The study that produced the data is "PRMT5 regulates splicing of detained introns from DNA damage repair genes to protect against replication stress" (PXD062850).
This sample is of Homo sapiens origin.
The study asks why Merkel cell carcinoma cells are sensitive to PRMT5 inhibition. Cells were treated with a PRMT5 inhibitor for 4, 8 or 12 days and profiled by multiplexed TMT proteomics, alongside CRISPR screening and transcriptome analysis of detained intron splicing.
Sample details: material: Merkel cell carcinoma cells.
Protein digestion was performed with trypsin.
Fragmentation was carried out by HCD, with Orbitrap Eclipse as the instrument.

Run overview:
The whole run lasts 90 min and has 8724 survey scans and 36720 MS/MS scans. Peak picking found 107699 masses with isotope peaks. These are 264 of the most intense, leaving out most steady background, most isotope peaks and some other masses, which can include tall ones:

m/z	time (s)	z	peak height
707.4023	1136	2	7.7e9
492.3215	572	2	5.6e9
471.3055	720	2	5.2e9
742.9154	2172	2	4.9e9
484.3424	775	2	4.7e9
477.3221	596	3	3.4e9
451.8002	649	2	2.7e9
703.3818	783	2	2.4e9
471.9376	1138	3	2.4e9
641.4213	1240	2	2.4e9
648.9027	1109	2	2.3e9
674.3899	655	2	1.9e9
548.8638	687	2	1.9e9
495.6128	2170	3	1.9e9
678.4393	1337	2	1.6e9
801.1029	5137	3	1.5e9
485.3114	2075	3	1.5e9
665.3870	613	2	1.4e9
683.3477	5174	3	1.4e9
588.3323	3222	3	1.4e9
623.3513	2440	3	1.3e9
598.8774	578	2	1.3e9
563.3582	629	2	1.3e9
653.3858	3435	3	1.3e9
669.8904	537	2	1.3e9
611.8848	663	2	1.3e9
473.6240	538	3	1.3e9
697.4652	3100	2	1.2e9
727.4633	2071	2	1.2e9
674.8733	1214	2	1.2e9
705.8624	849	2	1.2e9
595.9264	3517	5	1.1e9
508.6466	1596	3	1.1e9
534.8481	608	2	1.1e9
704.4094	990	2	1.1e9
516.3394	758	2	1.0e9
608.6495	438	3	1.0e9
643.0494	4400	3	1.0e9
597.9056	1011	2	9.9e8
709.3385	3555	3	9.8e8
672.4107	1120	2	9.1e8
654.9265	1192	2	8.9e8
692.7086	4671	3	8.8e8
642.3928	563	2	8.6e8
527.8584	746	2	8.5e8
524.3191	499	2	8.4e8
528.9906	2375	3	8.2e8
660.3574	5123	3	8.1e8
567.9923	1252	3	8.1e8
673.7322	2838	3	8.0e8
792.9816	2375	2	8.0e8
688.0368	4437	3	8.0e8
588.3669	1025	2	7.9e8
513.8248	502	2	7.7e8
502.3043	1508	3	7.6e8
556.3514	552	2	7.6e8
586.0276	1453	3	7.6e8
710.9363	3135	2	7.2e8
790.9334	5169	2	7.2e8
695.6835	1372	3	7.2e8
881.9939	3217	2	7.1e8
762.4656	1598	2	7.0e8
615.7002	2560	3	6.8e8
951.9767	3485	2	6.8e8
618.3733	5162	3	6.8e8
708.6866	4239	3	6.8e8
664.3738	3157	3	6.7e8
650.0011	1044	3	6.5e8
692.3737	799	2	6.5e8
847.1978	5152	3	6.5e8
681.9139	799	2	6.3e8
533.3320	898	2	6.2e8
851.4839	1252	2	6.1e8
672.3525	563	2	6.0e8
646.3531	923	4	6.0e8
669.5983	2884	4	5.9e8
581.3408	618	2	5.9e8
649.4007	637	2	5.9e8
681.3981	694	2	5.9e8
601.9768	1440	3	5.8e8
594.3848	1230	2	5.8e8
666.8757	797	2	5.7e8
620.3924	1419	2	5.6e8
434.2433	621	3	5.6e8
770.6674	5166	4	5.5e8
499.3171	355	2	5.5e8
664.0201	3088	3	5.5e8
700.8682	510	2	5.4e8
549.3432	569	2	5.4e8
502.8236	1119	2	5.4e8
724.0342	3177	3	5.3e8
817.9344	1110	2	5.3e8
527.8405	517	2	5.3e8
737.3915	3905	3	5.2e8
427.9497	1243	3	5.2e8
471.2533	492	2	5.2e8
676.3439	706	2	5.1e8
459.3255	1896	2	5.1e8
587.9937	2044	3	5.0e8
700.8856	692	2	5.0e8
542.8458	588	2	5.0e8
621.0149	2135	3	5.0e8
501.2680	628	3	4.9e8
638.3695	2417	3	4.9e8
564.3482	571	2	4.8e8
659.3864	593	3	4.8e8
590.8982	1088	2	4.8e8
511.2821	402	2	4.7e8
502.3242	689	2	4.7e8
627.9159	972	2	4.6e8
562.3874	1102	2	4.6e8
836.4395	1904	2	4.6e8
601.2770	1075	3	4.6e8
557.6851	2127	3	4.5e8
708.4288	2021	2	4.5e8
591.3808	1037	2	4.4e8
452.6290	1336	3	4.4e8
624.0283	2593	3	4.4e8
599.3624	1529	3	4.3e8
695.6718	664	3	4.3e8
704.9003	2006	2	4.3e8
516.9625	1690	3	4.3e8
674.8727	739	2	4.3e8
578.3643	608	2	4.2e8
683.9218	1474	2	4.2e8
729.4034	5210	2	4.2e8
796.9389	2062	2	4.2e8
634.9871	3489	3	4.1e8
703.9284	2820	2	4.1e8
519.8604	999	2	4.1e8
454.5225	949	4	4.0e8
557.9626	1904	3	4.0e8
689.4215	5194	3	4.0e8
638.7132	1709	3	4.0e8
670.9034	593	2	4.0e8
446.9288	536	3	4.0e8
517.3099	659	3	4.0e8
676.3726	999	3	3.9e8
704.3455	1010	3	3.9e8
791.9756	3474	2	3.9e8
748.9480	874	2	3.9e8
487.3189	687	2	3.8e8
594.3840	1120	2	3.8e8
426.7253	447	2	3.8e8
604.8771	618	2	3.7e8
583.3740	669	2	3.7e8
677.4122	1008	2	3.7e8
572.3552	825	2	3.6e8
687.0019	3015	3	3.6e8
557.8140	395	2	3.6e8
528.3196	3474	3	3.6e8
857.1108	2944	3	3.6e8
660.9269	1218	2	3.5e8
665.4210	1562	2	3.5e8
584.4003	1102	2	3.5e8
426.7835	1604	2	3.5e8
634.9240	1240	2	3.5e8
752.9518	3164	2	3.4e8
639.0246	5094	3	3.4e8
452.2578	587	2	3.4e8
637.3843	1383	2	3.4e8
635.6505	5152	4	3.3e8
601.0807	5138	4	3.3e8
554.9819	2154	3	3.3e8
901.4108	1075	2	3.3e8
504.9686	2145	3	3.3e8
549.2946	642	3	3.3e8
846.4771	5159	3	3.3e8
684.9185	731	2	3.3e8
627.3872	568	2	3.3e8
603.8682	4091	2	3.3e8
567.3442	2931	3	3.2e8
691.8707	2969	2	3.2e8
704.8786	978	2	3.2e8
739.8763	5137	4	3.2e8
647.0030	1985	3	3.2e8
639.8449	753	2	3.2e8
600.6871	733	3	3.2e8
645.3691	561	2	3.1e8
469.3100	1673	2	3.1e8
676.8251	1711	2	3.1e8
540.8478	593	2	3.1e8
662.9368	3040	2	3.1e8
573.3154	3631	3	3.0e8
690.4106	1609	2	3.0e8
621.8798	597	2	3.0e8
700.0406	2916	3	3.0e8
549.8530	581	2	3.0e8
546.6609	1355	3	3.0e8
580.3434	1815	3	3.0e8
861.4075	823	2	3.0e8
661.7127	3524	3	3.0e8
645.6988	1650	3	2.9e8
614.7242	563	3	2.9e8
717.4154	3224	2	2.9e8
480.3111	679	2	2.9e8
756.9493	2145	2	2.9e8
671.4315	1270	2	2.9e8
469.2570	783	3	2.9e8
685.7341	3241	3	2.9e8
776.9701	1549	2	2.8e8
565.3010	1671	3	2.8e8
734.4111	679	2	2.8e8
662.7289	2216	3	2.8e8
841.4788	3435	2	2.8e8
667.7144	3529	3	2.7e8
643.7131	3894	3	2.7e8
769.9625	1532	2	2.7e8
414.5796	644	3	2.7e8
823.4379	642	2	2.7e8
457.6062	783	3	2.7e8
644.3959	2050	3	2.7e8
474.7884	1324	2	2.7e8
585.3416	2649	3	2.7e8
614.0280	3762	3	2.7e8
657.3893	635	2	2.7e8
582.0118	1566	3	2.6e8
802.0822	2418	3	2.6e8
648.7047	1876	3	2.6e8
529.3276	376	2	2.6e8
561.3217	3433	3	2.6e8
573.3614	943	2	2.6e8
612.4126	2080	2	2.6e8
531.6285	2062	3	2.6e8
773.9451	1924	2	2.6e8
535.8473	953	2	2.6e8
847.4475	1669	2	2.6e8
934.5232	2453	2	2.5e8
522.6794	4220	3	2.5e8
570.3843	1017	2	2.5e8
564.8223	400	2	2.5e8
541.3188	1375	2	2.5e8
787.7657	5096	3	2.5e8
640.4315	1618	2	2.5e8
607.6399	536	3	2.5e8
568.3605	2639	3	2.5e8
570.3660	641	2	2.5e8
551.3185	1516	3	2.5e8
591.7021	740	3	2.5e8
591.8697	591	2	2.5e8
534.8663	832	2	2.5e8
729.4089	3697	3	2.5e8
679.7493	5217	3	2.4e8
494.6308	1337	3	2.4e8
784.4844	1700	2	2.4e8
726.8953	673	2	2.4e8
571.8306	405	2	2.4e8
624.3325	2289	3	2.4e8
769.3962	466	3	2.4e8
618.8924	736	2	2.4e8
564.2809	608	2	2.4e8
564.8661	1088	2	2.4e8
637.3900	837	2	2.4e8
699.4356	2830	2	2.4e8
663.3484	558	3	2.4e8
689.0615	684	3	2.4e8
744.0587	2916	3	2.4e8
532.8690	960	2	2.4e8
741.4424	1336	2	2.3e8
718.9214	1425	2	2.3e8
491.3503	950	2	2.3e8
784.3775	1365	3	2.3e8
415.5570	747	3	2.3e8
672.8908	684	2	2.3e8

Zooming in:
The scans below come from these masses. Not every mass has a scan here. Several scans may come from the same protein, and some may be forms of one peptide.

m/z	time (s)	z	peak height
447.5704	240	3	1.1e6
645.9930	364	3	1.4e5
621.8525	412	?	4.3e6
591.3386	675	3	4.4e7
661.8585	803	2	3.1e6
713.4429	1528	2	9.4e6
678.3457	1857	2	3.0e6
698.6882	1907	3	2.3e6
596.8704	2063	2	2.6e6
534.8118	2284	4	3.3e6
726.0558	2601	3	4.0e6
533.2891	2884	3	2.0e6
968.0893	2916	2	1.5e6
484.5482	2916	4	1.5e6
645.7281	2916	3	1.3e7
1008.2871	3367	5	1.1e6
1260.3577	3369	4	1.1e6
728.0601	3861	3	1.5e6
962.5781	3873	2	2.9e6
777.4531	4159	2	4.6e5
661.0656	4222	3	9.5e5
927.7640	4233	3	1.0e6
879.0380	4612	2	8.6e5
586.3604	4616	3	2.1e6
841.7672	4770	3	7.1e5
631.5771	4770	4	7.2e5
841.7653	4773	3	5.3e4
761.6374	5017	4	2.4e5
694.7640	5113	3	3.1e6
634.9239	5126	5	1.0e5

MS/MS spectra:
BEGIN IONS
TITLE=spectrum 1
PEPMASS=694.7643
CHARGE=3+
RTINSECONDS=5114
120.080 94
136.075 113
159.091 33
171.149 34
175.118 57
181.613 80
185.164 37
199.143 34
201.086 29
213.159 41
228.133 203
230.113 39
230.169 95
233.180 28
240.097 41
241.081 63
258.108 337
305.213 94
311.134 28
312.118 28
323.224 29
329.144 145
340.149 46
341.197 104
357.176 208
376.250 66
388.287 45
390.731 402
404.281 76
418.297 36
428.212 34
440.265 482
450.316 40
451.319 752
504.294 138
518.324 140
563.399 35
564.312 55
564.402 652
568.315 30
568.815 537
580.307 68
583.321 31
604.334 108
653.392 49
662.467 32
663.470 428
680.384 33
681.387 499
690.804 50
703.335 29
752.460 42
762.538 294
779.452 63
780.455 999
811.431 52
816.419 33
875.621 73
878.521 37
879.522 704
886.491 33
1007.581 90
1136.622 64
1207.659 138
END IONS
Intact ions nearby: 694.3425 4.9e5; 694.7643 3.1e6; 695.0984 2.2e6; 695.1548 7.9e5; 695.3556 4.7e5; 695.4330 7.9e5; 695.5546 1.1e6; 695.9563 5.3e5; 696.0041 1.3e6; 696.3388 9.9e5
Peak labels: 451.32 -> y1 +K[TMTpro], 564.40 -> y2 +I, 663.47 -> y3 +V, 762.54 -> y4 +V, 875.62 -> y5 +I, 404.28 -> b1 +[TMTpro]-V, 518.32 -> b2 +N, 681.39 -> b3 +Y, 780.46 -> b4 +V, 879.52 -> b5 +V, 1007.58 -> b6 +Q, 1136.62 -> b7 +E, 1207.66 -> b8 +A, 653.39 -> a3, 752.46 -> a4, 171.15 -> internal VV-28, 185.16 -> internal IV-28, 199.14 -> internal VV, 201.09 -> internal EA, 213.16 -> internal IV, 228.13 -> internal VQ, 230.11 -> internal QE-28, 240.10 -> internal QE-18, 258.11 -> internal QE, 311.13 -> internal QEA-18, 329.14 -> internal QEA, 357.18 -> internal VQE, 428.21 -> internal VQEA, 136.08 -> Y immonium, 305.21 -> cleaved tag
Peptide matches:
1. [TMTpro]-VNYVVQEAIVVIK[TMTpro] [99%]

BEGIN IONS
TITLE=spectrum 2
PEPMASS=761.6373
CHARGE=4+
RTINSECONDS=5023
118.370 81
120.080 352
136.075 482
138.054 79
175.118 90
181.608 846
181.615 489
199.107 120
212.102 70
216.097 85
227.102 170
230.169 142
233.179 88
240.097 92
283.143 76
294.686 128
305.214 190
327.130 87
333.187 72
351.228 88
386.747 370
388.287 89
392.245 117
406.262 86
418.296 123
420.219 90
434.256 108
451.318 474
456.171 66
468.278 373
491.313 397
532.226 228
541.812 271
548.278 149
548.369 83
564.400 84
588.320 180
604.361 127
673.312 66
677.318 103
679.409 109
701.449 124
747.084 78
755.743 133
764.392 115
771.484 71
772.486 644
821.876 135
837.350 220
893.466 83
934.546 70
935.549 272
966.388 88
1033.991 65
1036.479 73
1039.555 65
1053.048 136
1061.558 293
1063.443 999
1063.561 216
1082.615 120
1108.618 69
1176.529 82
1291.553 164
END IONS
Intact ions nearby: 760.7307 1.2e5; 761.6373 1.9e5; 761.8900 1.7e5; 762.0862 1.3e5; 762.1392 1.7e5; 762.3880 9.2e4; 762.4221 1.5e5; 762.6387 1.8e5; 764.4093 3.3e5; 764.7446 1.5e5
Peak labels: 175.12 -> y1 +R, 333.19 -> y3 +SA, 420.22 -> y4 +S, 548.28 -> y5 +Q, 677.32 -> y6 +E, 837.35 -> y7 +C[Carbamidomethyl], 966.39 -> y8 +E, 1063.44 -> y9 +P, 532.23 -> y9^2+, 1176.53 -> y10 +L, 1291.55 -> y11 +D, 392.25 -> b1 +[TMTpro]-S, 491.31 -> b2 +V, 701.45 -> b4 +PL, 772.49 -> b5 +A, 935.55 -> b6 +Y, 1082.62 -> b7 +F, 199.11 -> internal PE-28, 216.10 -> internal SQ, 227.10 -> internal PE, 120.08 -> F immonium, 136.08 -> Y immonium, 305.21 -> cleaved tag
Peptide matches:
1. [TMTpro]-SVPLAYFLLSQQTDLPEC[Carbamidomethyl]EQSSAR [99%]

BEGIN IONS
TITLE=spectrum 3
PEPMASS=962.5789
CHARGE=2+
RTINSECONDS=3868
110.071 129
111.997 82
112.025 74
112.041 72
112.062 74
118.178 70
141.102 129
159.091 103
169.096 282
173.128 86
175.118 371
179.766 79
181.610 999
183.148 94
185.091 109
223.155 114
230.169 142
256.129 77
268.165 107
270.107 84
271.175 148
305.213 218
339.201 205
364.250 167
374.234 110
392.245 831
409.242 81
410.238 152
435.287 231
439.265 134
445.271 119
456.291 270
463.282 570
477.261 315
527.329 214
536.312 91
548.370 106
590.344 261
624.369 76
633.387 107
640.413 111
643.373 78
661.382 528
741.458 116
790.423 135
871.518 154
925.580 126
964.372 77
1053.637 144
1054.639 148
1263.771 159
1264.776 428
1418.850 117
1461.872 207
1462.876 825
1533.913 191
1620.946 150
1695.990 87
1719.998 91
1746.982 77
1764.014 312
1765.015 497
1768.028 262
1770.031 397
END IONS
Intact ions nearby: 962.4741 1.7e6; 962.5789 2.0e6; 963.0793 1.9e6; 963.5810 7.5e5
Peak labels: 175.12 -> y1 +R, 456.29 -> y4 +PAI, 527.33 -> y5 +A, 640.41 -> y6 +L, 741.46 -> y7 +T, 925.58 -> y9 +AL, 1053.64 -> y10 +Q, 1263.77 -> y12 +PI, 1461.87 -> y14 +PT, 392.25 -> b1 +[TMTpro]-S, 463.28 -> b2 +A, 661.38 -> b4 +PT, 871.52 -> b6 +PI, 271.18 -> y2-17, 439.27 -> y4-17, 445.27 -> b2-18, 643.37 -> b4-18, 364.25 -> a1, 435.29 -> a2, 633.39 -> a4, 339.20 -> internal PIQ, 409.24 -> internal PTPI, 410.24 -> internal PIQA, 624.37 -> internal PIQALT, 305.21 -> cleaved tag, 1054.64 -> y10 M+1
Peptide matches:
1. [TMTpro]-SAPTPIQALTLAPAIR [99%]

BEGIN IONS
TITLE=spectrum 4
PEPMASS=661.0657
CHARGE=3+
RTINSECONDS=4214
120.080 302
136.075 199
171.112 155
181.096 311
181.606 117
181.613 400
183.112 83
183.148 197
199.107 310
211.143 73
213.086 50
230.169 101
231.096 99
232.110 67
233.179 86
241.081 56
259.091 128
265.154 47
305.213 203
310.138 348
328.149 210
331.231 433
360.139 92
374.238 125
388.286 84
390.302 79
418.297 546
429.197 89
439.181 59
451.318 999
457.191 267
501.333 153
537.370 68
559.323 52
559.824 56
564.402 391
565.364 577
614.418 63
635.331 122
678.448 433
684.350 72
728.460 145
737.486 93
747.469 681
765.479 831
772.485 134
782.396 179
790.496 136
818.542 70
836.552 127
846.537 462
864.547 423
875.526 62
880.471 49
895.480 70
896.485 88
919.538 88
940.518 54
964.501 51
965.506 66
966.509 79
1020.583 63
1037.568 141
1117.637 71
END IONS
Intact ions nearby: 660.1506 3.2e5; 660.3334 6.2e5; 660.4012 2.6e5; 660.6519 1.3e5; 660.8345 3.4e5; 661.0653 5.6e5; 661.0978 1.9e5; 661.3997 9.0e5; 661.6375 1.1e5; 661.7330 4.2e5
Peak labels: 451.32 -> y1 +K[TMTpro], 564.40 -> y2 +L, 331.23 -> y3^2+ +P, 790.50 -> y4 +E, 919.54 -> y5 +E, 1020.58 -> y6 +T, 1117.64 -> y7 +P, 559.32 -> y7^2+, 418.30 -> b1 +[TMTpro]-L, 565.36 -> b2 +F, 678.45 -> b3 +L, 765.48 -> b4 +S, 864.55 -> b5 +V, 772.49 -> y4-18, 747.47 -> b4-18, 846.54 -> b5-18, 390.30 -> a1, 537.37 -> a2, 737.49 -> a4, 836.55 -> a5, 171.11 -> internal PT-28, 181.10 -> internal PT-18, 183.15 -> internal PL-28, 199.11 -> internal PT, 211.14 -> internal PL, 213.09 -> internal TE-18, 231.10 -> internal TE, 241.08 -> internal EE-18, 259.09 -> internal EE, 310.14 -> internal PTE-18, 328.15 -> internal PTE, 360.14 -> internal TEE, 457.19 -> internal PTEE, 120.08 -> F immonium, 305.21 -> cleaved tag, 559.82 -> y7^2+ M+1
Peptide matches:
1. [TMTpro]-LFLSVPTEEPLK[TMTpro] [99%]

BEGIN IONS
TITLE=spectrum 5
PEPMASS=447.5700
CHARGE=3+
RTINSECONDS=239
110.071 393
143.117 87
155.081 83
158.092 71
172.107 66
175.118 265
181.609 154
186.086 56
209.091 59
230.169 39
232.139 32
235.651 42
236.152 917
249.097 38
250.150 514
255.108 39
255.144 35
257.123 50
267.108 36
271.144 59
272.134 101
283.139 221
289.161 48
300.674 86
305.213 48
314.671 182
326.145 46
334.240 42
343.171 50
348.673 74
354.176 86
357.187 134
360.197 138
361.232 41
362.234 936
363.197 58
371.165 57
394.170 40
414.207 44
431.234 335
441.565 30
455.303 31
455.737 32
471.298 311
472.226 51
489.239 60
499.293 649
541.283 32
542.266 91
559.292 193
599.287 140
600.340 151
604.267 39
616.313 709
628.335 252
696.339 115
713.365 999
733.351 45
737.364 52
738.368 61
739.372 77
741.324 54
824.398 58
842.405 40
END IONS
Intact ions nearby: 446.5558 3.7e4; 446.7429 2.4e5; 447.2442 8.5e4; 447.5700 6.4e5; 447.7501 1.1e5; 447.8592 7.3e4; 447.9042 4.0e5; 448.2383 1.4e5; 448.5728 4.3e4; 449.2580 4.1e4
Peak labels: 175.12 -> y1 +R, 289.16 -> y2 +N, 360.20 -> y3 +A, 431.23 -> y4 +A, 559.29 -> y5 +Q, 616.31 -> y6 +G, 713.37 -> y7 +P, 357.19 -> y7^2+, 842.41 -> y8 +E, 362.23 -> b1 +[TMTpro]-G, 499.29 -> b2 +H, 250.15 -> b2^2+, 628.34 -> b3 +E, 314.67 -> b3^2+, 363.20 -> b4^2+ +P, 455.74 -> b6^2+ +GQ, 158.09 -> y1-17, 272.13 -> y2-17, 343.17 -> y3-17, 414.21 -> y4-17, 542.27 -> y5-17, 599.29 -> y6-17, 696.34 -> y7-17, 348.67 -> y7-17^2+, 824.40 -> y8-18, 334.24 -> a1, 471.30 -> a2, 600.34 -> a3, 441.57 -> precursor-18^3+, 155.08 -> internal PG, 186.09 -> internal GQ, 249.10 -> internal HE-18, 257.12 -> internal GQA, 267.11 -> internal HE, 283.14 -> internal PGQ, 354.18 -> internal PGQA, 110.07 -> H immonium, 305.21 -> cleaved tag
Peptide matches:
1. [TMTpro]-GHEPGQAANR [99%]

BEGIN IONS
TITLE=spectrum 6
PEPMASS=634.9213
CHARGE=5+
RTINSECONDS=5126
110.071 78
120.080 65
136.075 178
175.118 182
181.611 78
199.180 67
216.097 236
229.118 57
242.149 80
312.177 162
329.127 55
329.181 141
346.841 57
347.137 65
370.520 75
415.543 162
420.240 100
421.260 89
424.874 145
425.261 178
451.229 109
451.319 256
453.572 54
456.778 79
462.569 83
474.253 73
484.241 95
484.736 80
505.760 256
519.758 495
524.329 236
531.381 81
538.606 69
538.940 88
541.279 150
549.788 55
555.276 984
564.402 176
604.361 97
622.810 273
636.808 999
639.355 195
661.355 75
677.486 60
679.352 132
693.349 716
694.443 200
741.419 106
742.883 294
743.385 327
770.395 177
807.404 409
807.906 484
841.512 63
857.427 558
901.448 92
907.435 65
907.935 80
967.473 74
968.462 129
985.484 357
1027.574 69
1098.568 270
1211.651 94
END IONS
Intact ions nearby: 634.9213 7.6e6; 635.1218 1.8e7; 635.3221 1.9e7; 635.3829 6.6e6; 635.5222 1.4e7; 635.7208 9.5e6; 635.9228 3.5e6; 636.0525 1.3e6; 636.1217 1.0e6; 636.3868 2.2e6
Peak labels: 175.12 -> y1 +R, 312.18 -> y2 +H, 425.26 -> y3 +L, 524.33 -> y4 +V, 639.36 -> y5 +D, 770.40 -> y6 +M, 857.43 -> y7 +S, 985.48 -> y8 +Q, 1098.57 -> y9 +L, 549.79 -> y9^2+, 1211.65 -> y10 +L, 420.24 -> b1 +[TMTpro]-D, 604.36 -> b3 +LA, 741.42 -> b4 +H, 901.45 -> b5 +C[Carbamidomethyl], 451.23 -> b5^2+, 519.76 -> b6^2+ +H, 346.84 -> b6^3+, 555.28 -> b7^2+ +A, 370.52 -> b7^3+, 636.81 -> b8^2+ +Y, 424.87 -> b8^3+, 693.35 -> b9^2+ +L, 462.57 -> b9^3+, 742.88 -> b10^2+ +V, 807.40 -> b11^2+ +E, 538.61 -> b11^3+, 967.47 -> y8-18, 968.46 -> y8-17, 484.24 -> y8-18^2+, 484.74 -> y8-17^2+, 541.28 -> y9-17^2+, 661.36 -> y11-18^2+, 907.44 -> b13-18^2+, 216.10 -> internal SQ, 229.12 -> internal VE, 242.15 -> internal QL, 329.13 -> internal MSQ-18, 329.18 -> internal SQL, 347.14 -> internal MSQ, 110.07 -> H immonium, 136.08 -> Y immonium, 538.94 -> b11^3+ M+1, 743.39 -> b10^2+ M+1, 807.91 -> b11^2+ M+1, 907.94 -> b13-18^2+ M+1
Peptide matches:
1. [TMTpro]-DLAHC[Carbamidomethyl]HAYLVEMSQLLQSMDVLHR [99%]

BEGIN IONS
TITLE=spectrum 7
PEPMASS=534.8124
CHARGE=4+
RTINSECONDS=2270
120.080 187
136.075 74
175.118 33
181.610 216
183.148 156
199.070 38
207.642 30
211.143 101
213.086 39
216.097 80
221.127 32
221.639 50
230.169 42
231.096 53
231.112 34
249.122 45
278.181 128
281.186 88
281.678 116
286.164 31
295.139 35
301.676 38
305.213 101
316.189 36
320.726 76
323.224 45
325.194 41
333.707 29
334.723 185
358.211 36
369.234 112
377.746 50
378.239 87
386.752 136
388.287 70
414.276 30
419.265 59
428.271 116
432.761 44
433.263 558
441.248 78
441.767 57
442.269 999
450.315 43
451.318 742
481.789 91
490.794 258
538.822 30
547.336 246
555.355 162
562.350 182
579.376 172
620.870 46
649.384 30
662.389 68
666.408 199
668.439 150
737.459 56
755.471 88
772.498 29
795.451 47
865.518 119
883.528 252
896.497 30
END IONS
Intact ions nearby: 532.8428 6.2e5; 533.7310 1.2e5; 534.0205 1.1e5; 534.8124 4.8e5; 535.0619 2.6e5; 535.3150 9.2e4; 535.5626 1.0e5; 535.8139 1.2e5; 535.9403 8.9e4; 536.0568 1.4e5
Peak labels: 451.32 -> y1 +K[TMTpro], 579.38 -> y2 +Q, 666.41 -> y3 +S, 333.71 -> y3^2+, 795.45 -> y4 +E, 896.50 -> y5 +T, 442.27 -> b1 +[TMTpro]-H, 221.64 -> b1^2+, 555.36 -> b2 +L, 278.18 -> b2^2+, 668.44 -> b3 +L, 334.72 -> b3^2+, 755.47 -> b4 +S, 378.24 -> b4^2+, 883.53 -> b5 +Q, 490.79 -> b6^2+ +P, 547.34 -> b7^2+ +L, 620.87 -> b8^2+ +F, 562.35 -> y2-17, 281.68 -> y2-17^2+, 649.38 -> y3-17, 325.19 -> y3-17^2+, 737.46 -> b4-18, 369.23 -> b4-18^2+, 865.52 -> b5-18, 433.26 -> b5-18^2+, 481.79 -> b6-18^2+, 538.82 -> b7-17^2+, 662.39 -> b9-18^2+, 414.28 -> a1, 183.15 -> internal PL-28, 211.14 -> internal PL, 213.09 -> internal TE-18, 216.10 -> internal SQ, 221.13 -> internal FT-28, 231.10 -> internal TE, 231.11 -> internal FT-18, 249.12 -> internal FT, 358.21 -> internal PLF, 120.08 -> F immonium, 305.21 -> cleaved tag
Peptide matches:
1. [TMTpro]-HLLSQPLFTESQK[TMTpro] [99%]

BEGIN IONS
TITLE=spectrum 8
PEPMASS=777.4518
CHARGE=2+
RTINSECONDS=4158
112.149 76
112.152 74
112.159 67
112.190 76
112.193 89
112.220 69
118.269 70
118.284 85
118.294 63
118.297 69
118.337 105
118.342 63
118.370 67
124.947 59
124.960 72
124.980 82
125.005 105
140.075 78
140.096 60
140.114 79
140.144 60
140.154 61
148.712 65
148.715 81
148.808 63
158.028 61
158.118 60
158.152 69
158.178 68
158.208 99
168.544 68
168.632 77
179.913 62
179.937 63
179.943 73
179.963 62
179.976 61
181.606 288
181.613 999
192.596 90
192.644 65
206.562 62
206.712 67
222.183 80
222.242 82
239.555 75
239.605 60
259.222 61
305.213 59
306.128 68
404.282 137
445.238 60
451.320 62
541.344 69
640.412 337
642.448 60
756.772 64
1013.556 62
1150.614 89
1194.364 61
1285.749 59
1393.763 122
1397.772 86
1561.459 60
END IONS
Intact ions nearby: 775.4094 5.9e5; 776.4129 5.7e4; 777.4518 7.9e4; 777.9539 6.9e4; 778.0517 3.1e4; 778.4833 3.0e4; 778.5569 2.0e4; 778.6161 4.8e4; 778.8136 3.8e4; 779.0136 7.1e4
Peak labels: 541.34 -> y5, 640.41 -> y6 +V, 1150.61 -> y10, 404.28 -> b1 +[TMTpro]-V, 1013.56 -> b6, 305.21 -> cleaved tag
Peptide matches:
1. [TMTpro]-VFFTDVPVIGR [90%]

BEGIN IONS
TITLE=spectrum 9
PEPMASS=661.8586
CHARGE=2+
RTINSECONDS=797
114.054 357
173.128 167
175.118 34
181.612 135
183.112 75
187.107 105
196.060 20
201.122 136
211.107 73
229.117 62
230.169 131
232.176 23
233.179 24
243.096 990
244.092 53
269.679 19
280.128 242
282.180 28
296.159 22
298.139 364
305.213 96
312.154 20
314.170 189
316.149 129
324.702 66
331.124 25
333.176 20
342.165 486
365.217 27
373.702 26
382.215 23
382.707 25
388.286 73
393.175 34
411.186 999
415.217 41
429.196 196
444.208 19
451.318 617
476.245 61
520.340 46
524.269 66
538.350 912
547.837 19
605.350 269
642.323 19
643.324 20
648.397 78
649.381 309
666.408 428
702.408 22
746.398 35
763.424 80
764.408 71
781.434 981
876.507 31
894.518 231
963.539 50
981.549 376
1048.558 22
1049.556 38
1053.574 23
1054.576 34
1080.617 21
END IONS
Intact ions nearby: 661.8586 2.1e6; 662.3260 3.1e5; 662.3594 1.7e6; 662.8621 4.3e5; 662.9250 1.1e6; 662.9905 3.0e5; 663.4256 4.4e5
Peak labels: 451.32 -> y1 +K[TMTpro], 538.35 -> y2 +S, 666.41 -> y3 +Q, 781.43 -> y4 +D, 894.52 -> y5 +I, 981.55 -> y6 +S, 1080.62 -> y7 +V, 114.05 -> b1 +[Acetyl]-A, 243.10 -> b2 +E, 342.17 -> b3 +V, 429.20 -> b4 +S, 520.34 -> y2-18, 648.40 -> y3-18, 649.38 -> y3-17, 763.42 -> y4-18, 764.41 -> y4-17, 382.22 -> y4-18^2+, 382.71 -> y4-17^2+, 876.51 -> y5-18, 963.54 -> y6-18, 411.19 -> b4-18, 524.27 -> b5-18, 314.17 -> a3, 173.13 -> internal SI-28, 183.11 -> internal SI-18, 187.11 -> internal VS, 201.12 -> internal SI, 211.11 -> internal EV-18, 229.12 -> internal EV, 244.09 -> internal DQ, 298.14 -> internal EVS-18, 316.15 -> internal EVS, 331.12 -> internal DQS, 415.22 -> internal VSID, 444.21 -> internal SIDQ, 305.21 -> cleaved tag
Peptide matches:
1. [Acetyl]-AEVSIDQSK[TMTpro] [99%]

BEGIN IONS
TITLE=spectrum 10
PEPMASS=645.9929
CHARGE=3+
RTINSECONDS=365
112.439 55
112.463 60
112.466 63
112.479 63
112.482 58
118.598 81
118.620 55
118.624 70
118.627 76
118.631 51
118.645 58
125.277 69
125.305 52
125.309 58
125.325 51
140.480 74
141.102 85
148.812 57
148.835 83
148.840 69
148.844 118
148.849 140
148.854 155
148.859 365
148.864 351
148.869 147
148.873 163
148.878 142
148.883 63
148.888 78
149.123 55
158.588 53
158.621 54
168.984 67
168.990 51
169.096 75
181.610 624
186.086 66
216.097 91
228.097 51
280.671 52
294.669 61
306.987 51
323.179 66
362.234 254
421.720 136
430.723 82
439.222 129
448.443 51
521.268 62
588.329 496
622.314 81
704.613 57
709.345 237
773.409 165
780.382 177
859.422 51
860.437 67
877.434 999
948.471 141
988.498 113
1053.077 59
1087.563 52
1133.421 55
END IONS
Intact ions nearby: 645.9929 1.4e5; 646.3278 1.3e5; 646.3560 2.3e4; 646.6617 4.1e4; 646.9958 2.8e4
Peak labels: 521.27 -> y5, 622.31 -> y6 +T, 709.35 -> y7 +S, 780.38 -> y8 +A, 877.43 -> y9 +P, 439.22 -> y9^2+, 948.47 -> y10 +A, 362.23 -> b1 +[TMTpro]-G, 588.33 -> b3 +PE, 773.41 -> b5 +GQ, 860.44 -> b6 +S, 988.50 -> b7 +Q, 859.42 -> y9-18
Peptide matches:
1. [TMTpro]-GPEGQSQAPASTSASTR [99%]

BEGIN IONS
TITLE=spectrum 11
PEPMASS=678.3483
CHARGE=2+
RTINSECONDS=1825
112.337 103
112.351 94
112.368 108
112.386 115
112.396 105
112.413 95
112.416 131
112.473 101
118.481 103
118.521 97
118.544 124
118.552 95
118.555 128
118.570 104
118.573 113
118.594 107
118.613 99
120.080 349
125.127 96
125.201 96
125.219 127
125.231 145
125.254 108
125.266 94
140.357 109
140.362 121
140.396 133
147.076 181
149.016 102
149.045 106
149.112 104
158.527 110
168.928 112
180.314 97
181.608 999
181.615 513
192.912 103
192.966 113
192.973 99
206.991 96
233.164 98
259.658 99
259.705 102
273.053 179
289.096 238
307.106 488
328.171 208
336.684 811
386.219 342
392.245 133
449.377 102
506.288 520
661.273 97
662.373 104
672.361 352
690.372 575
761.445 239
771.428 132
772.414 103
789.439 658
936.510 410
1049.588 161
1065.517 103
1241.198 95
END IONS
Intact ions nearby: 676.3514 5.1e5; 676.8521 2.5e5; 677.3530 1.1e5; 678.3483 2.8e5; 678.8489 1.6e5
Peak labels: 147.08 -> y1 +Q, 307.11 -> y2 +C[Carbamidomethyl], 392.25 -> b1 +[TMTpro]-S, 506.29 -> b2 +N, 690.37 -> b4 +PS, 789.44 -> b5 +V, 936.51 -> b6 +F, 1049.59 -> b7 +L, 289.10 -> y2-18, 672.36 -> b4-18, 771.43 -> b5-18, 772.41 -> b5-17, 662.37 -> a4, 761.45 -> a5, 120.08 -> F immonium
Peptide matches:
1. [TMTpro]-SNPSVFLC[Carbamidomethyl]Q [99%]

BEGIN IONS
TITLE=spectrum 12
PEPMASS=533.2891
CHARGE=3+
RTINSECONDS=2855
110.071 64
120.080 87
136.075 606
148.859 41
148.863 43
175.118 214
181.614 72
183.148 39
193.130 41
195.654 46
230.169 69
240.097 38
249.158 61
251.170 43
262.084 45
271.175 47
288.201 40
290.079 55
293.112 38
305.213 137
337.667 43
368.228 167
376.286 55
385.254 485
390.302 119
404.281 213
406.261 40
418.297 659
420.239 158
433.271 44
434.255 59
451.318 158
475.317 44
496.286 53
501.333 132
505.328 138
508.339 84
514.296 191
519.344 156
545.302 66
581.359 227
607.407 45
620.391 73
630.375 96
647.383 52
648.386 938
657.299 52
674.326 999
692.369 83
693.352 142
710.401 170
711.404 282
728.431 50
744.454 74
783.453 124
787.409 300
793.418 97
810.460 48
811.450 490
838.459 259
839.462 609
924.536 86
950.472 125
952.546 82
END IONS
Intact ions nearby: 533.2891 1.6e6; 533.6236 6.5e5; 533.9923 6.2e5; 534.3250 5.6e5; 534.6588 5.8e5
Peak labels: 175.12 -> y1 +R, 288.20 -> y2 +L, 385.25 -> y3 +P, 193.13 -> y3^2+, 514.30 -> y4 +E, 674.33 -> y5 +C[Carbamidomethyl], 337.67 -> y5^2+, 787.41 -> y6 +L, 950.47 -> y7 +Y, 418.30 -> b1 +[TMTpro]-I, 519.34 -> b2 +T, 648.39 -> b3 +E, 811.45 -> b4 +Y, 924.54 -> b5 +L, 271.18 -> y2-17, 368.23 -> y3-17, 496.29 -> y4-18, 657.30 -> y5-17, 501.33 -> b2-18, 630.38 -> b3-18, 390.30 -> a1, 620.39 -> a3, 783.45 -> a4, 262.08 -> internal C[Carbamidomethyl]E-28, 290.08 -> internal C[Carbamidomethyl]E, 293.11 -> internal EY, 136.08 -> Y immonium, 305.21 -> cleaved tag
Peptide matches:
1. [TMTpro]-ITEYLC[Carbamidomethyl]EPLR [99%]

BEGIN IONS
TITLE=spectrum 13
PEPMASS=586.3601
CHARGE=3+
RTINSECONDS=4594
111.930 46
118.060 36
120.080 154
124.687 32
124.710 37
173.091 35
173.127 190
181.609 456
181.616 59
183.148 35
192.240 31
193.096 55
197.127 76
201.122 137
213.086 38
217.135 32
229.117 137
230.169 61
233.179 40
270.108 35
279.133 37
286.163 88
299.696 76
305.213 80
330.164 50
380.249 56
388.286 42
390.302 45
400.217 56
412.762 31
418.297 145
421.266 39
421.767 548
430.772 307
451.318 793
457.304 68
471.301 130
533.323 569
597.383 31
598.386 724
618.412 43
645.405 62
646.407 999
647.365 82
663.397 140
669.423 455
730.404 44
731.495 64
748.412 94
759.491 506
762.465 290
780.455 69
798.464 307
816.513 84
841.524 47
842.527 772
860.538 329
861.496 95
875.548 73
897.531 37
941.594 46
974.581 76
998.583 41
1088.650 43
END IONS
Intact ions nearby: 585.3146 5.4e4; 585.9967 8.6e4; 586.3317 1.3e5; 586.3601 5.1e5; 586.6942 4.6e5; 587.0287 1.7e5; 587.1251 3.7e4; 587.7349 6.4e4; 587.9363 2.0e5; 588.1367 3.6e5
Peak labels: 451.32 -> y1 +K[TMTpro], 598.39 -> y2 +F, 299.70 -> y2^2+, 669.42 -> y3 +A, 798.46 -> y4 +E, 897.53 -> y5 +V, 998.58 -> y6 +T, 418.30 -> b1 +[TMTpro]-L, 533.32 -> b2 +D, 646.41 -> b3 +L, 759.49 -> b4 +I, 860.54 -> b5 +T, 1088.65 -> b7 +VE, 780.46 -> y4-18, 842.53 -> b5-18, 941.59 -> b6-18, 390.30 -> a1, 618.41 -> a3, 731.50 -> a4, 173.13 -> internal TV-28, 201.12 -> internal TV, 229.12 -> internal DL, 330.16 -> internal TVE, 120.08 -> F immonium, 305.21 -> cleaved tag
Peptide matches:
1. [TMTpro]-LDLITVEAFK[TMTpro] [99%]

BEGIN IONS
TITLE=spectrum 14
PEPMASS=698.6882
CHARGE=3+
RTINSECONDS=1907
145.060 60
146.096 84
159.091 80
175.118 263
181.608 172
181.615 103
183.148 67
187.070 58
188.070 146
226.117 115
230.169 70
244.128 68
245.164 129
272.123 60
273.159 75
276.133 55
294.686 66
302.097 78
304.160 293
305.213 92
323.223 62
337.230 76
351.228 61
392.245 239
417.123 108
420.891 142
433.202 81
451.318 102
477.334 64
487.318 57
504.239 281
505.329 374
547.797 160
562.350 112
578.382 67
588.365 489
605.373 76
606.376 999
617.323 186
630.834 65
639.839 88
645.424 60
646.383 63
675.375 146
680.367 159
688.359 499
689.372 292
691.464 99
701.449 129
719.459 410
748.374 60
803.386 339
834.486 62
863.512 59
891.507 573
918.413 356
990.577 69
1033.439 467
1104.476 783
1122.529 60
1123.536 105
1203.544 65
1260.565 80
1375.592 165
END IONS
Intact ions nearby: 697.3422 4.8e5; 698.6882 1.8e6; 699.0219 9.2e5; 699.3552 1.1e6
Peak labels: 175.12 -> y1 +R, 304.16 -> y2 +E, 433.20 -> y3 +E, 504.24 -> y4 +A, 617.32 -> y5 +L, 688.36 -> y6 +A, 803.39 -> y7 +D, 918.41 -> y8 +D, 1033.44 -> y9 +D, 1104.48 -> y10 +A, 1203.54 -> y11 +V, 1260.57 -> y12 +G, 1375.59 -> y13 +N[Deamidated], 392.25 -> b1 +[TMTpro]-S, 505.33 -> b2 +L, 606.38 -> b3 +T, 719.46 -> b4 +I, 834.49 -> b5 +N[Deamidated], 891.51 -> b6 +G, 990.58 -> b7 +V, 487.32 -> b2-18, 588.37 -> b3-18, 701.45 -> b4-18, 477.33 -> a2, 578.38 -> a3, 691.46 -> a4, 863.51 -> a6, 187.07 -> internal AD, 272.12 -> internal N[Deamidated]GV, 302.10 -> internal ADD, 417.12 -> internal ADDD, 305.21 -> cleaved tag
Peptide matches:
1. [TMTpro]-SLTIN[Deamidated]GVADDDALAEER [99%]

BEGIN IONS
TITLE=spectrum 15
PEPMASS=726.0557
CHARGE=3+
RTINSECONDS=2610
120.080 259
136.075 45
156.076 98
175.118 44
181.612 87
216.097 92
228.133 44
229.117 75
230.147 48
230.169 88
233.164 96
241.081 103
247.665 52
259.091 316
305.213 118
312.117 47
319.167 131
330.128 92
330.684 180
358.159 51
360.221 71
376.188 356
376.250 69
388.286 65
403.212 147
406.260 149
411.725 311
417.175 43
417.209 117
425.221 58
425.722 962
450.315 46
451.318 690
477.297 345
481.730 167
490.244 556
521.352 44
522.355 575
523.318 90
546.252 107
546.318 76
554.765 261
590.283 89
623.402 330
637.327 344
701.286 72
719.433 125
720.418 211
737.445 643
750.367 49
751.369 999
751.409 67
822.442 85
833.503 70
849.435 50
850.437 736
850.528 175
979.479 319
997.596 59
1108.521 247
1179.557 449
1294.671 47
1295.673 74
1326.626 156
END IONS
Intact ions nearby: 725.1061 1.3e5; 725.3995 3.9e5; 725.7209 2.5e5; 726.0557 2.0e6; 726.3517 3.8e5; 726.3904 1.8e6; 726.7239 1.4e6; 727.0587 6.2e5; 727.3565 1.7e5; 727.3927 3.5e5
Peak labels: 451.32 -> y1 +K[TMTpro], 522.36 -> y2 +A, 623.40 -> y3 +T, 737.45 -> y4 +N, 850.53 -> y5 +I, 997.60 -> y6 +F, 406.26 -> b1 +[TMTpro]-T, 477.30 -> b2 +A, 637.33 -> b3 +C[Carbamidomethyl], 751.37 -> b4 +N, 850.44 -> b5 +V, 979.48 -> b6 +E, 1108.52 -> b7 +E, 1179.56 -> b8 +A, 1326.63 -> b9 +F, 719.43 -> y4-18, 720.42 -> y4-17, 360.22 -> y4-18^2+, 833.50 -> y5-17, 822.44 -> a5, 216.10 -> internal NT, 228.13 -> internal IN, 229.12 -> internal VE, 241.08 -> internal EE-18, 259.09 -> internal EE, 312.12 -> internal EEA-18, 330.13 -> internal EEA, 358.16 -> internal VEE, 120.08 -> F immonium, 305.21 -> cleaved tag
Peptide matches:
1. [TMTpro]-TAC[Carbamidomethyl]NVEEAFINTAK[TMTpro] [99%]

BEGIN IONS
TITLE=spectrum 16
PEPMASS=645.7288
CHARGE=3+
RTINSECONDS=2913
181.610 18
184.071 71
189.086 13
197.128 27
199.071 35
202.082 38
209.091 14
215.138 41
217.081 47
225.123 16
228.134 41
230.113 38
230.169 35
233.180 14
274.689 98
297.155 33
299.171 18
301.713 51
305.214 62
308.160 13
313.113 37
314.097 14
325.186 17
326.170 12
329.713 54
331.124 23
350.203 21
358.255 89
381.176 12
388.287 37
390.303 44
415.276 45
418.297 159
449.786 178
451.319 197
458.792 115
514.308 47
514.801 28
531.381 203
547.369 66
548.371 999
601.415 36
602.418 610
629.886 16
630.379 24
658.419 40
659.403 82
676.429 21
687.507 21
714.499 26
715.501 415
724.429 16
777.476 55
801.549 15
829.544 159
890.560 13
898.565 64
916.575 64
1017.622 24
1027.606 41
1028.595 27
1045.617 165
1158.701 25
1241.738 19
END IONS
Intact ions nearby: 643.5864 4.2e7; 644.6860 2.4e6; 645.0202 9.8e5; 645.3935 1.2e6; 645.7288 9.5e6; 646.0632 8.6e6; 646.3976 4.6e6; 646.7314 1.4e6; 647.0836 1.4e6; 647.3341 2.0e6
Peak labels: 451.32 -> y1 +K[TMTpro], 548.37 -> y2 +P, 274.69 -> y2^2+, 676.43 -> y3 +Q, 777.48 -> y4 +T, 890.56 -> y5 +L, 418.30 -> b1 +[TMTpro]-I, 531.38 -> b2 +I, 602.42 -> b3 +A, 715.50 -> b4 +I, 829.54 -> b5 +N, 916.58 -> b6 +S, 1045.62 -> b7 +E, 1158.70 -> b8 +L, 658.42 -> y3-18, 659.40 -> y3-17, 898.57 -> b6-18, 1027.61 -> b7-18, 1028.60 -> b7-17, 1241.74 -> b9-18, 390.30 -> a1, 687.51 -> a4, 801.55 -> a5, 1017.62 -> a7, 184.07 -> internal NS-18, 189.09 -> internal SE-28, 197.13 -> internal LT-18, 199.07 -> internal SE-18, 202.08 -> internal NS, 215.14 -> internal LT, 217.08 -> internal SE, 228.13 -> internal IN, 230.11 -> internal TQ, 299.17 -> internal AIN, 313.11 -> internal NSE-18, 331.12 -> internal NSE, 305.21 -> cleaved tag
Peptide matches:
1. [TMTpro]-IIAINSELTQPK[TMTpro] [99%]

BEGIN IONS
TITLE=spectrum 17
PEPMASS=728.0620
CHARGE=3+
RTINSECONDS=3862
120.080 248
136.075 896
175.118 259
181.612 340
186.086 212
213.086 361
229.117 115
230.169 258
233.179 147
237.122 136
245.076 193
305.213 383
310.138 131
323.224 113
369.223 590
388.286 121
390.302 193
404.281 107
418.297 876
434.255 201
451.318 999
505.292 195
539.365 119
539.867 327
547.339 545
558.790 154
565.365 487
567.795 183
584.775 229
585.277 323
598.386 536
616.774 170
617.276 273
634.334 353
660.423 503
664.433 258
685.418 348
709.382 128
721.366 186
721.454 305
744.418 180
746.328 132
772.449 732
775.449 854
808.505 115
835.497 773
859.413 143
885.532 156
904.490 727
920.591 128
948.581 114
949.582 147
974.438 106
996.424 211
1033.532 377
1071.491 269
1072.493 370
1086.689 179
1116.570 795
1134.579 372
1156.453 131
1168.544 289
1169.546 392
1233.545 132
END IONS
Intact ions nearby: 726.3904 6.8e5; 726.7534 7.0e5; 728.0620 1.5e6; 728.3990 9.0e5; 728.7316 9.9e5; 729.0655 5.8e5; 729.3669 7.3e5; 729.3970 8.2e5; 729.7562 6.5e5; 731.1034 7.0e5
Peak labels: 451.32 -> y1 +K[TMTpro], 598.39 -> y2 +F, 685.42 -> y3 +S, 772.45 -> y4 +S, 885.53 -> y5 +L, 418.30 -> b1 +[TMTpro]-L, 547.34 -> b2 +E, 660.42 -> b3 +I, 775.45 -> b4 +D, 904.49 -> b5 +E, 1033.53 -> b6 +E, 1134.58 -> b7 +T, 1116.57 -> b7-18, 390.30 -> a1, 229.12 -> internal ID, 245.08 -> internal DE, 120.08 -> F immonium, 136.08 -> Y immonium, 305.21 -> cleaved tag
Peptide matches:
1. [TMTpro]-LEIDEETYLSSFK[TMTpro] [99%]

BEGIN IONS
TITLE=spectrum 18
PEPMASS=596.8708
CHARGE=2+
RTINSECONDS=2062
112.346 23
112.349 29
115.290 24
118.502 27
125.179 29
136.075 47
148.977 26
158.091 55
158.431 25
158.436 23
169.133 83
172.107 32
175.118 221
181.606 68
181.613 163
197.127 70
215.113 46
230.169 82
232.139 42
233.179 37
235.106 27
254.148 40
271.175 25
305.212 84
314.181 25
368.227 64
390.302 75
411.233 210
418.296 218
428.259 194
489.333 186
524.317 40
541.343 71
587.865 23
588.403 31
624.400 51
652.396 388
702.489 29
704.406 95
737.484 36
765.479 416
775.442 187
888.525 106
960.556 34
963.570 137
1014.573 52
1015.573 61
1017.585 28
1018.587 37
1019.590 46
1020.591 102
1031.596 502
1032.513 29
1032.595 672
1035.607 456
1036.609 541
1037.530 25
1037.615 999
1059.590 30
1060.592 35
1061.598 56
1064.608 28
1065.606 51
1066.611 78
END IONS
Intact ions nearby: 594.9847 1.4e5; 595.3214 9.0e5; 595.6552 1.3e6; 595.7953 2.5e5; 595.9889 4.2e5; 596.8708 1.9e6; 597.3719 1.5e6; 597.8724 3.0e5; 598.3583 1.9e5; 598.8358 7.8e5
Peak labels: 175.12 -> y1 +R, 232.14 -> y2 +G, 428.26 -> y4 +PV, 541.34 -> y5 +L, 271.18 -> y5^2+, 704.41 -> y6 +Y, 775.44 -> y7 +A, 418.30 -> b1 +[TMTpro]-L, 489.33 -> b2 +A, 652.40 -> b3 +Y, 765.48 -> b4 +L, 158.09 -> y1-17, 215.11 -> y2-17, 314.18 -> y3-17, 411.23 -> y4-17, 524.32 -> y5-17, 390.30 -> a1, 624.40 -> a3, 737.48 -> a4, 587.87 -> precursor-18^2+, 254.15 -> internal PVG, 136.08 -> Y immonium, 305.21 -> cleaved tag
Peptide matches:
1. [TMTpro]-LAYLPVGR [99%]

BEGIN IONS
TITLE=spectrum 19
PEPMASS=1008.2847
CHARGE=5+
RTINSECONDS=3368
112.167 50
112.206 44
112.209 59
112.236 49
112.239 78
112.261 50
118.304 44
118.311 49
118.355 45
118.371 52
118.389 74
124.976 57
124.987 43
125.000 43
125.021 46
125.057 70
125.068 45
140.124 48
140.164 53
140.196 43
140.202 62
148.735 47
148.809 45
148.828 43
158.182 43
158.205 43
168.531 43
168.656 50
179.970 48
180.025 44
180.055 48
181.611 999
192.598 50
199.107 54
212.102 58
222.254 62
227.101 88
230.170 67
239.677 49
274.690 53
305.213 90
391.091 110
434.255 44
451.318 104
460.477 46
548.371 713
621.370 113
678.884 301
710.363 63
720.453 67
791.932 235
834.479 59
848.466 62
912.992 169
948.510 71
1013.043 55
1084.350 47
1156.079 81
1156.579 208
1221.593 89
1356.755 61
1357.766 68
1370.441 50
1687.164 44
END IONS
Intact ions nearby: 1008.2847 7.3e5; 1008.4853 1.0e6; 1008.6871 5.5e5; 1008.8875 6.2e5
Peak labels: 451.32 -> y1 +K[TMTpro], 548.37 -> y2 +P, 274.69 -> y2^2+, 720.45 -> y4 +TA, 434.26 -> b1 +[TMTpro]-E, 710.36 -> b3 +FE, 621.37 -> b5^2+ +VK[TMTpro], 1356.76 -> b6 +D, 678.88 -> b6^2+, 791.93 -> b8^2+ +PE, 848.47 -> b9^2+ +L, 912.99 -> b10^2+ +E, 948.51 -> b11^2+ +A, 1156.08 -> b15^2+, 1221.59 -> b16^2+ +M, 391.09 -> internal C[Carbamidomethyl]DD, 305.21 -> cleaved tag, 1156.58 -> b15^2+ M+1, 1357.77 -> b6 M+1
Peptide matches:
1. [TMTpro]-EFEVK[TMTpro]DPELEAQGDDMVC[Carbamidomethyl]DDPEAGEMTSENLVQTAPK[TMTpro] isolated at M+1 [40%]
2. [TMTpro]-EFEVK[TMTpro]DPELEAQGDDMVC[Carbamidomethyl]DDPEAGEMTSEN[Deamidated]LVQTAPK[TMTpro] [35%]
3. [TMTpro]-EFEVK[TMTpro]DPELEAQGDDMVC[Carbamidomethyl]DDPEAGEMTSENLVQ[Deamidated]TAPK[TMTpro] [10%]
4. [TMTpro]-EFEVK[TMTpro]DPELEAQ[Deamidated]GDDMVC[Carbamidomethyl]DDPEAGEMTSENLVQTAPK[TMTpro] [5%]
The extra dalton could be deamidation or an isotope peak.

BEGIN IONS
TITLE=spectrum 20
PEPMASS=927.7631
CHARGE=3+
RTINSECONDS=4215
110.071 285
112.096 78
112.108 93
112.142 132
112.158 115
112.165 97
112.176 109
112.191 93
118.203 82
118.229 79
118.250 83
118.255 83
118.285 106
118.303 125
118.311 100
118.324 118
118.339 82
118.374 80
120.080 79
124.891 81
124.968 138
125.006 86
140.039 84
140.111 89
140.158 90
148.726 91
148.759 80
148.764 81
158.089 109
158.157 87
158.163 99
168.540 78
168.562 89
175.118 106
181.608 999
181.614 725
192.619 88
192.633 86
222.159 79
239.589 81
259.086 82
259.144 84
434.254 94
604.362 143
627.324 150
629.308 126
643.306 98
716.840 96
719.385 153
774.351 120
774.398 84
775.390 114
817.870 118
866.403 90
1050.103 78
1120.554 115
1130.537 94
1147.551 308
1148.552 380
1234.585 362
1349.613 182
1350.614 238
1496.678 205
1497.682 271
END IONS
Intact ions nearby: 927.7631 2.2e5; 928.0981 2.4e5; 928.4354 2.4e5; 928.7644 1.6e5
Peak labels: 175.12 -> y1 +R, 627.32 -> y5, 774.40 -> y6 +F, 1147.55 -> y9 +PFE, 1234.59 -> y10 +S, 1349.61 -> y11 +D, 1496.68 -> y12 +F, 434.25 -> b1 +[TMTpro]-E, 604.36 -> b3 +GL, 719.39 -> b4 +N[Deamidated], 1148.55 -> b11, 643.31 -> b12^2+ +H, 716.84 -> b13^2+ +F, 774.35 -> b14^2+ +D, 817.87 -> b15^2+ +S, 866.40 -> b16^2+ +P, 1130.54 -> b11-18, 1120.55 -> a11, 110.07 -> H immonium, 120.08 -> F immonium, 1350.61 -> y11 M+1, 1497.68 -> y12 M+1
Peptide matches:
1. [TMTpro]-EGLN[Deamidated]GGGGGGSHFDSPFEFGFTFR [99%]

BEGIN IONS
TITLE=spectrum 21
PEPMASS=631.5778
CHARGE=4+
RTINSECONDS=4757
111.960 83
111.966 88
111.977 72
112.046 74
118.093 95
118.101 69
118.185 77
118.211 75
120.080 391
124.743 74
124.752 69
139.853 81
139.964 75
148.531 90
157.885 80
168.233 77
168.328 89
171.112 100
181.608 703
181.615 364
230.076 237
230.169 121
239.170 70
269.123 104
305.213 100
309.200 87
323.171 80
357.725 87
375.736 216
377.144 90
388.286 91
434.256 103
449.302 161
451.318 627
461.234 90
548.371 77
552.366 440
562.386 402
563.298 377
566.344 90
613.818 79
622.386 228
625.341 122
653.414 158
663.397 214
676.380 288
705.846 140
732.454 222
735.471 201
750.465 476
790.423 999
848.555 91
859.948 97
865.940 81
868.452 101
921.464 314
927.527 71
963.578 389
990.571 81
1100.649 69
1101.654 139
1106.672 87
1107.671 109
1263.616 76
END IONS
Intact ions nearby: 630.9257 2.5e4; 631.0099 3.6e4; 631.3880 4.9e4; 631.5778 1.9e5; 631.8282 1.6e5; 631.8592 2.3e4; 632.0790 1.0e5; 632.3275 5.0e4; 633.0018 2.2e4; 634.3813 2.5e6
Peak labels: 451.32 -> y1 +K[TMTpro], 552.37 -> y2 +T, 653.41 -> y3 +T, 750.47 -> y4 +P, 375.74 -> y4^2+, 434.26 -> b1 +[TMTpro]-E, 563.30 -> b2 +E, 676.38 -> b3 +L, 790.42 -> b4 +N, 921.46 -> b5 +M, 1263.62 -> b8 +IDN, 732.45 -> y4-18, 230.08 -> internal DN, 377.14 -> internal DNF, 120.08 -> F immonium, 305.21 -> cleaved tag
Peptide matches:
1. [TMTpro]-EELNMIDNFFSEPTTK[TMTpro] [99%]

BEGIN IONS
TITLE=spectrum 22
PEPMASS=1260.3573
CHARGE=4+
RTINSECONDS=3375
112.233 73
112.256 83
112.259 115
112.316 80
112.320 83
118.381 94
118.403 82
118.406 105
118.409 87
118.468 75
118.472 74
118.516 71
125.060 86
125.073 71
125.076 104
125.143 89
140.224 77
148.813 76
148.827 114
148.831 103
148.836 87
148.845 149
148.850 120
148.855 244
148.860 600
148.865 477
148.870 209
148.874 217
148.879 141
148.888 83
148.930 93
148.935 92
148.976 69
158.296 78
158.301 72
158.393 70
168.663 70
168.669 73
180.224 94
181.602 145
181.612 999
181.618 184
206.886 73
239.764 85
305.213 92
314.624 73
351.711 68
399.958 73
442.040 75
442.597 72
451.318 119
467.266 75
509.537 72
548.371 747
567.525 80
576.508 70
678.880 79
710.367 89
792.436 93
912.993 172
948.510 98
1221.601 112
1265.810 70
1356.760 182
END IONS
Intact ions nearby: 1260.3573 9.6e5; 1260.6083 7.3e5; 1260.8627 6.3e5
Peak labels: 451.32 -> y1 +K[TMTpro], 548.37 -> y2 +P, 710.37 -> b3 +[TMTpro]-EFE, 1356.76 -> b6 +VK[TMTpro]D, 678.88 -> b6^2+, 912.99 -> b10^2+, 948.51 -> b11^2+ +A, 1221.60 -> b16^2+, 305.21 -> cleaved tag
Peptide matches:
1. [TMTpro]-EFEVK[TMTpro]DPELEAQGDDMVC[Carbamidomethyl]DDPEAGEMTSENLVQTAPK[TMTpro] isolated at M+2 [55%]

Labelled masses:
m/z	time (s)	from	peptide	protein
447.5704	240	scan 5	[TMTpro]-GHEPGQAANR	XPO4
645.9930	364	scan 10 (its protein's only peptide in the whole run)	[TMTpro]-GPEGQSQAPASTSASTR	AKAP13 (rests on one peptide)
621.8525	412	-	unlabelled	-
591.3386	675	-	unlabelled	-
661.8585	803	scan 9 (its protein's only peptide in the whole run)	[Acetyl]-AEVSIDQSK[TMTpro]	CCDC50 (rests on one peptide)
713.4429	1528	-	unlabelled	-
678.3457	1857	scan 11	[TMTpro]-SNPSVFLC[Carbamidomethyl]Q	PSMG1
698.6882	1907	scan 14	[TMTpro]-SLTIN[Deamidated]GVADDDALAEER	DNAJB6
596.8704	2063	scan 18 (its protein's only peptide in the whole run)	[TMTpro]-LAYLPVGR	SPHK1 (rests on one peptide)
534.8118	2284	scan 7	[TMTpro]-HLLSQPLFTESQK[TMTpro]	DDX24
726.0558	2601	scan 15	[TMTpro]-TAC[Carbamidomethyl]NVEEAFINTAK[TMTpro]	RAB2B
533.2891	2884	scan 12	[TMTpro]-ITEYLC[Carbamidomethyl]EPLR	AP1B1 (or a close relative)
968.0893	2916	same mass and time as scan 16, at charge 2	[TMTpro]-IIAINSELTQPK[TMTpro]	FAR1
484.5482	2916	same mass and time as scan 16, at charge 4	[TMTpro]-IIAINSELTQPK[TMTpro]	FAR1
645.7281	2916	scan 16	[TMTpro]-IIAINSELTQPK[TMTpro]	FAR1
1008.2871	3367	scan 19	[TMTpro]-EFEVK[TMTpro]DPELEAQGDDMVC[Carbamidomethyl]DDPEAGEMTSENLVQTAPK[TMTpro] isolated at M+1 (uncertain)	DDX24
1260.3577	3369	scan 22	[TMTpro]-EFEVK[TMTpro]DPELEAQGDDMVC[Carbamidomethyl]DDPEAGEMTSENLVQTAPK[TMTpro] isolated at M+2 (uncertain)	DDX24, if the peptide is right
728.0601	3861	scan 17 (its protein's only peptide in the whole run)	[TMTpro]-LEIDEETYLSSFK[TMTpro]	MTREX (rests on one peptide)
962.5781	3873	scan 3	[TMTpro]-SAPTPIQALTLAPAIR	DDX24
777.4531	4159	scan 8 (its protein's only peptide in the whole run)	[TMTpro]-VFFTDVPVIGR	SLC35E2B (rests on one peptide)
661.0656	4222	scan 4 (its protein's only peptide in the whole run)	[TMTpro]-LFLSVPTEEPLK[TMTpro]	GRAMD2B (rests on one peptide)
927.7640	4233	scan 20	[TMTpro]-EGLN[Deamidated]GGGGGGSHFDSPFEFGFTFR	DNAJB6
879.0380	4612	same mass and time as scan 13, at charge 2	[TMTpro]-LDLITVEAFK[TMTpro]	PSMG1
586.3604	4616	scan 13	[TMTpro]-LDLITVEAFK[TMTpro]	PSMG1
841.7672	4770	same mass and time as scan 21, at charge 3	[TMTpro]-EELNMIDNFFSEPTTK[TMTpro]	NCOA7
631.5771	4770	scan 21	[TMTpro]-EELNMIDNFFSEPTTK[TMTpro]	NCOA7
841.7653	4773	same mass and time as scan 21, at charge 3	[TMTpro]-EELNMIDNFFSEPTTK[TMTpro]	NCOA7
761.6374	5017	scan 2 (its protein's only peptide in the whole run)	[TMTpro]-SVPLAYFLLSQQTDLPEC[Carbamidomethyl]EQSSAR	TCF25 (rests on one peptide)
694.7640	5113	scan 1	[TMTpro]-VNYVVQEAIVVIK[TMTpro]	AP1B1
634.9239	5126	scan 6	[TMTpro]-DLAHC[Carbamidomethyl]HAYLVEMSQLLQSMDVLHR	OSBPL3

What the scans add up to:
- Scans 1 and 12: 2 peptides of AP-1 complex subunit beta-1 (AP1B1, Q10567). These scans cover residues 118-127 and 403-415 of its 949 residues. 1 of the peptides could also come from a close relative.
- Scans 3, 7 and 19: 3 peptides of ATP-dependent RNA helicase DDX24 (DDX24, Q9GZR7). These scans cover residues 117-153, 213-228 and 794-806 of its 859 residues. Scan 22 may belong here too.
- Scans 11 and 13: 2 peptides of Proteasome assembly chaperone 1 (PSMG1, O95456). These scans cover residues 128-136 and 242-251 of its 288 residues.
- Scans 14 and 20: 2 peptides of DnaJ homolog subfamily B member 6 (DNAJB6, O75190). These scans cover residues 71-94 and 226-242 of its 326 residues.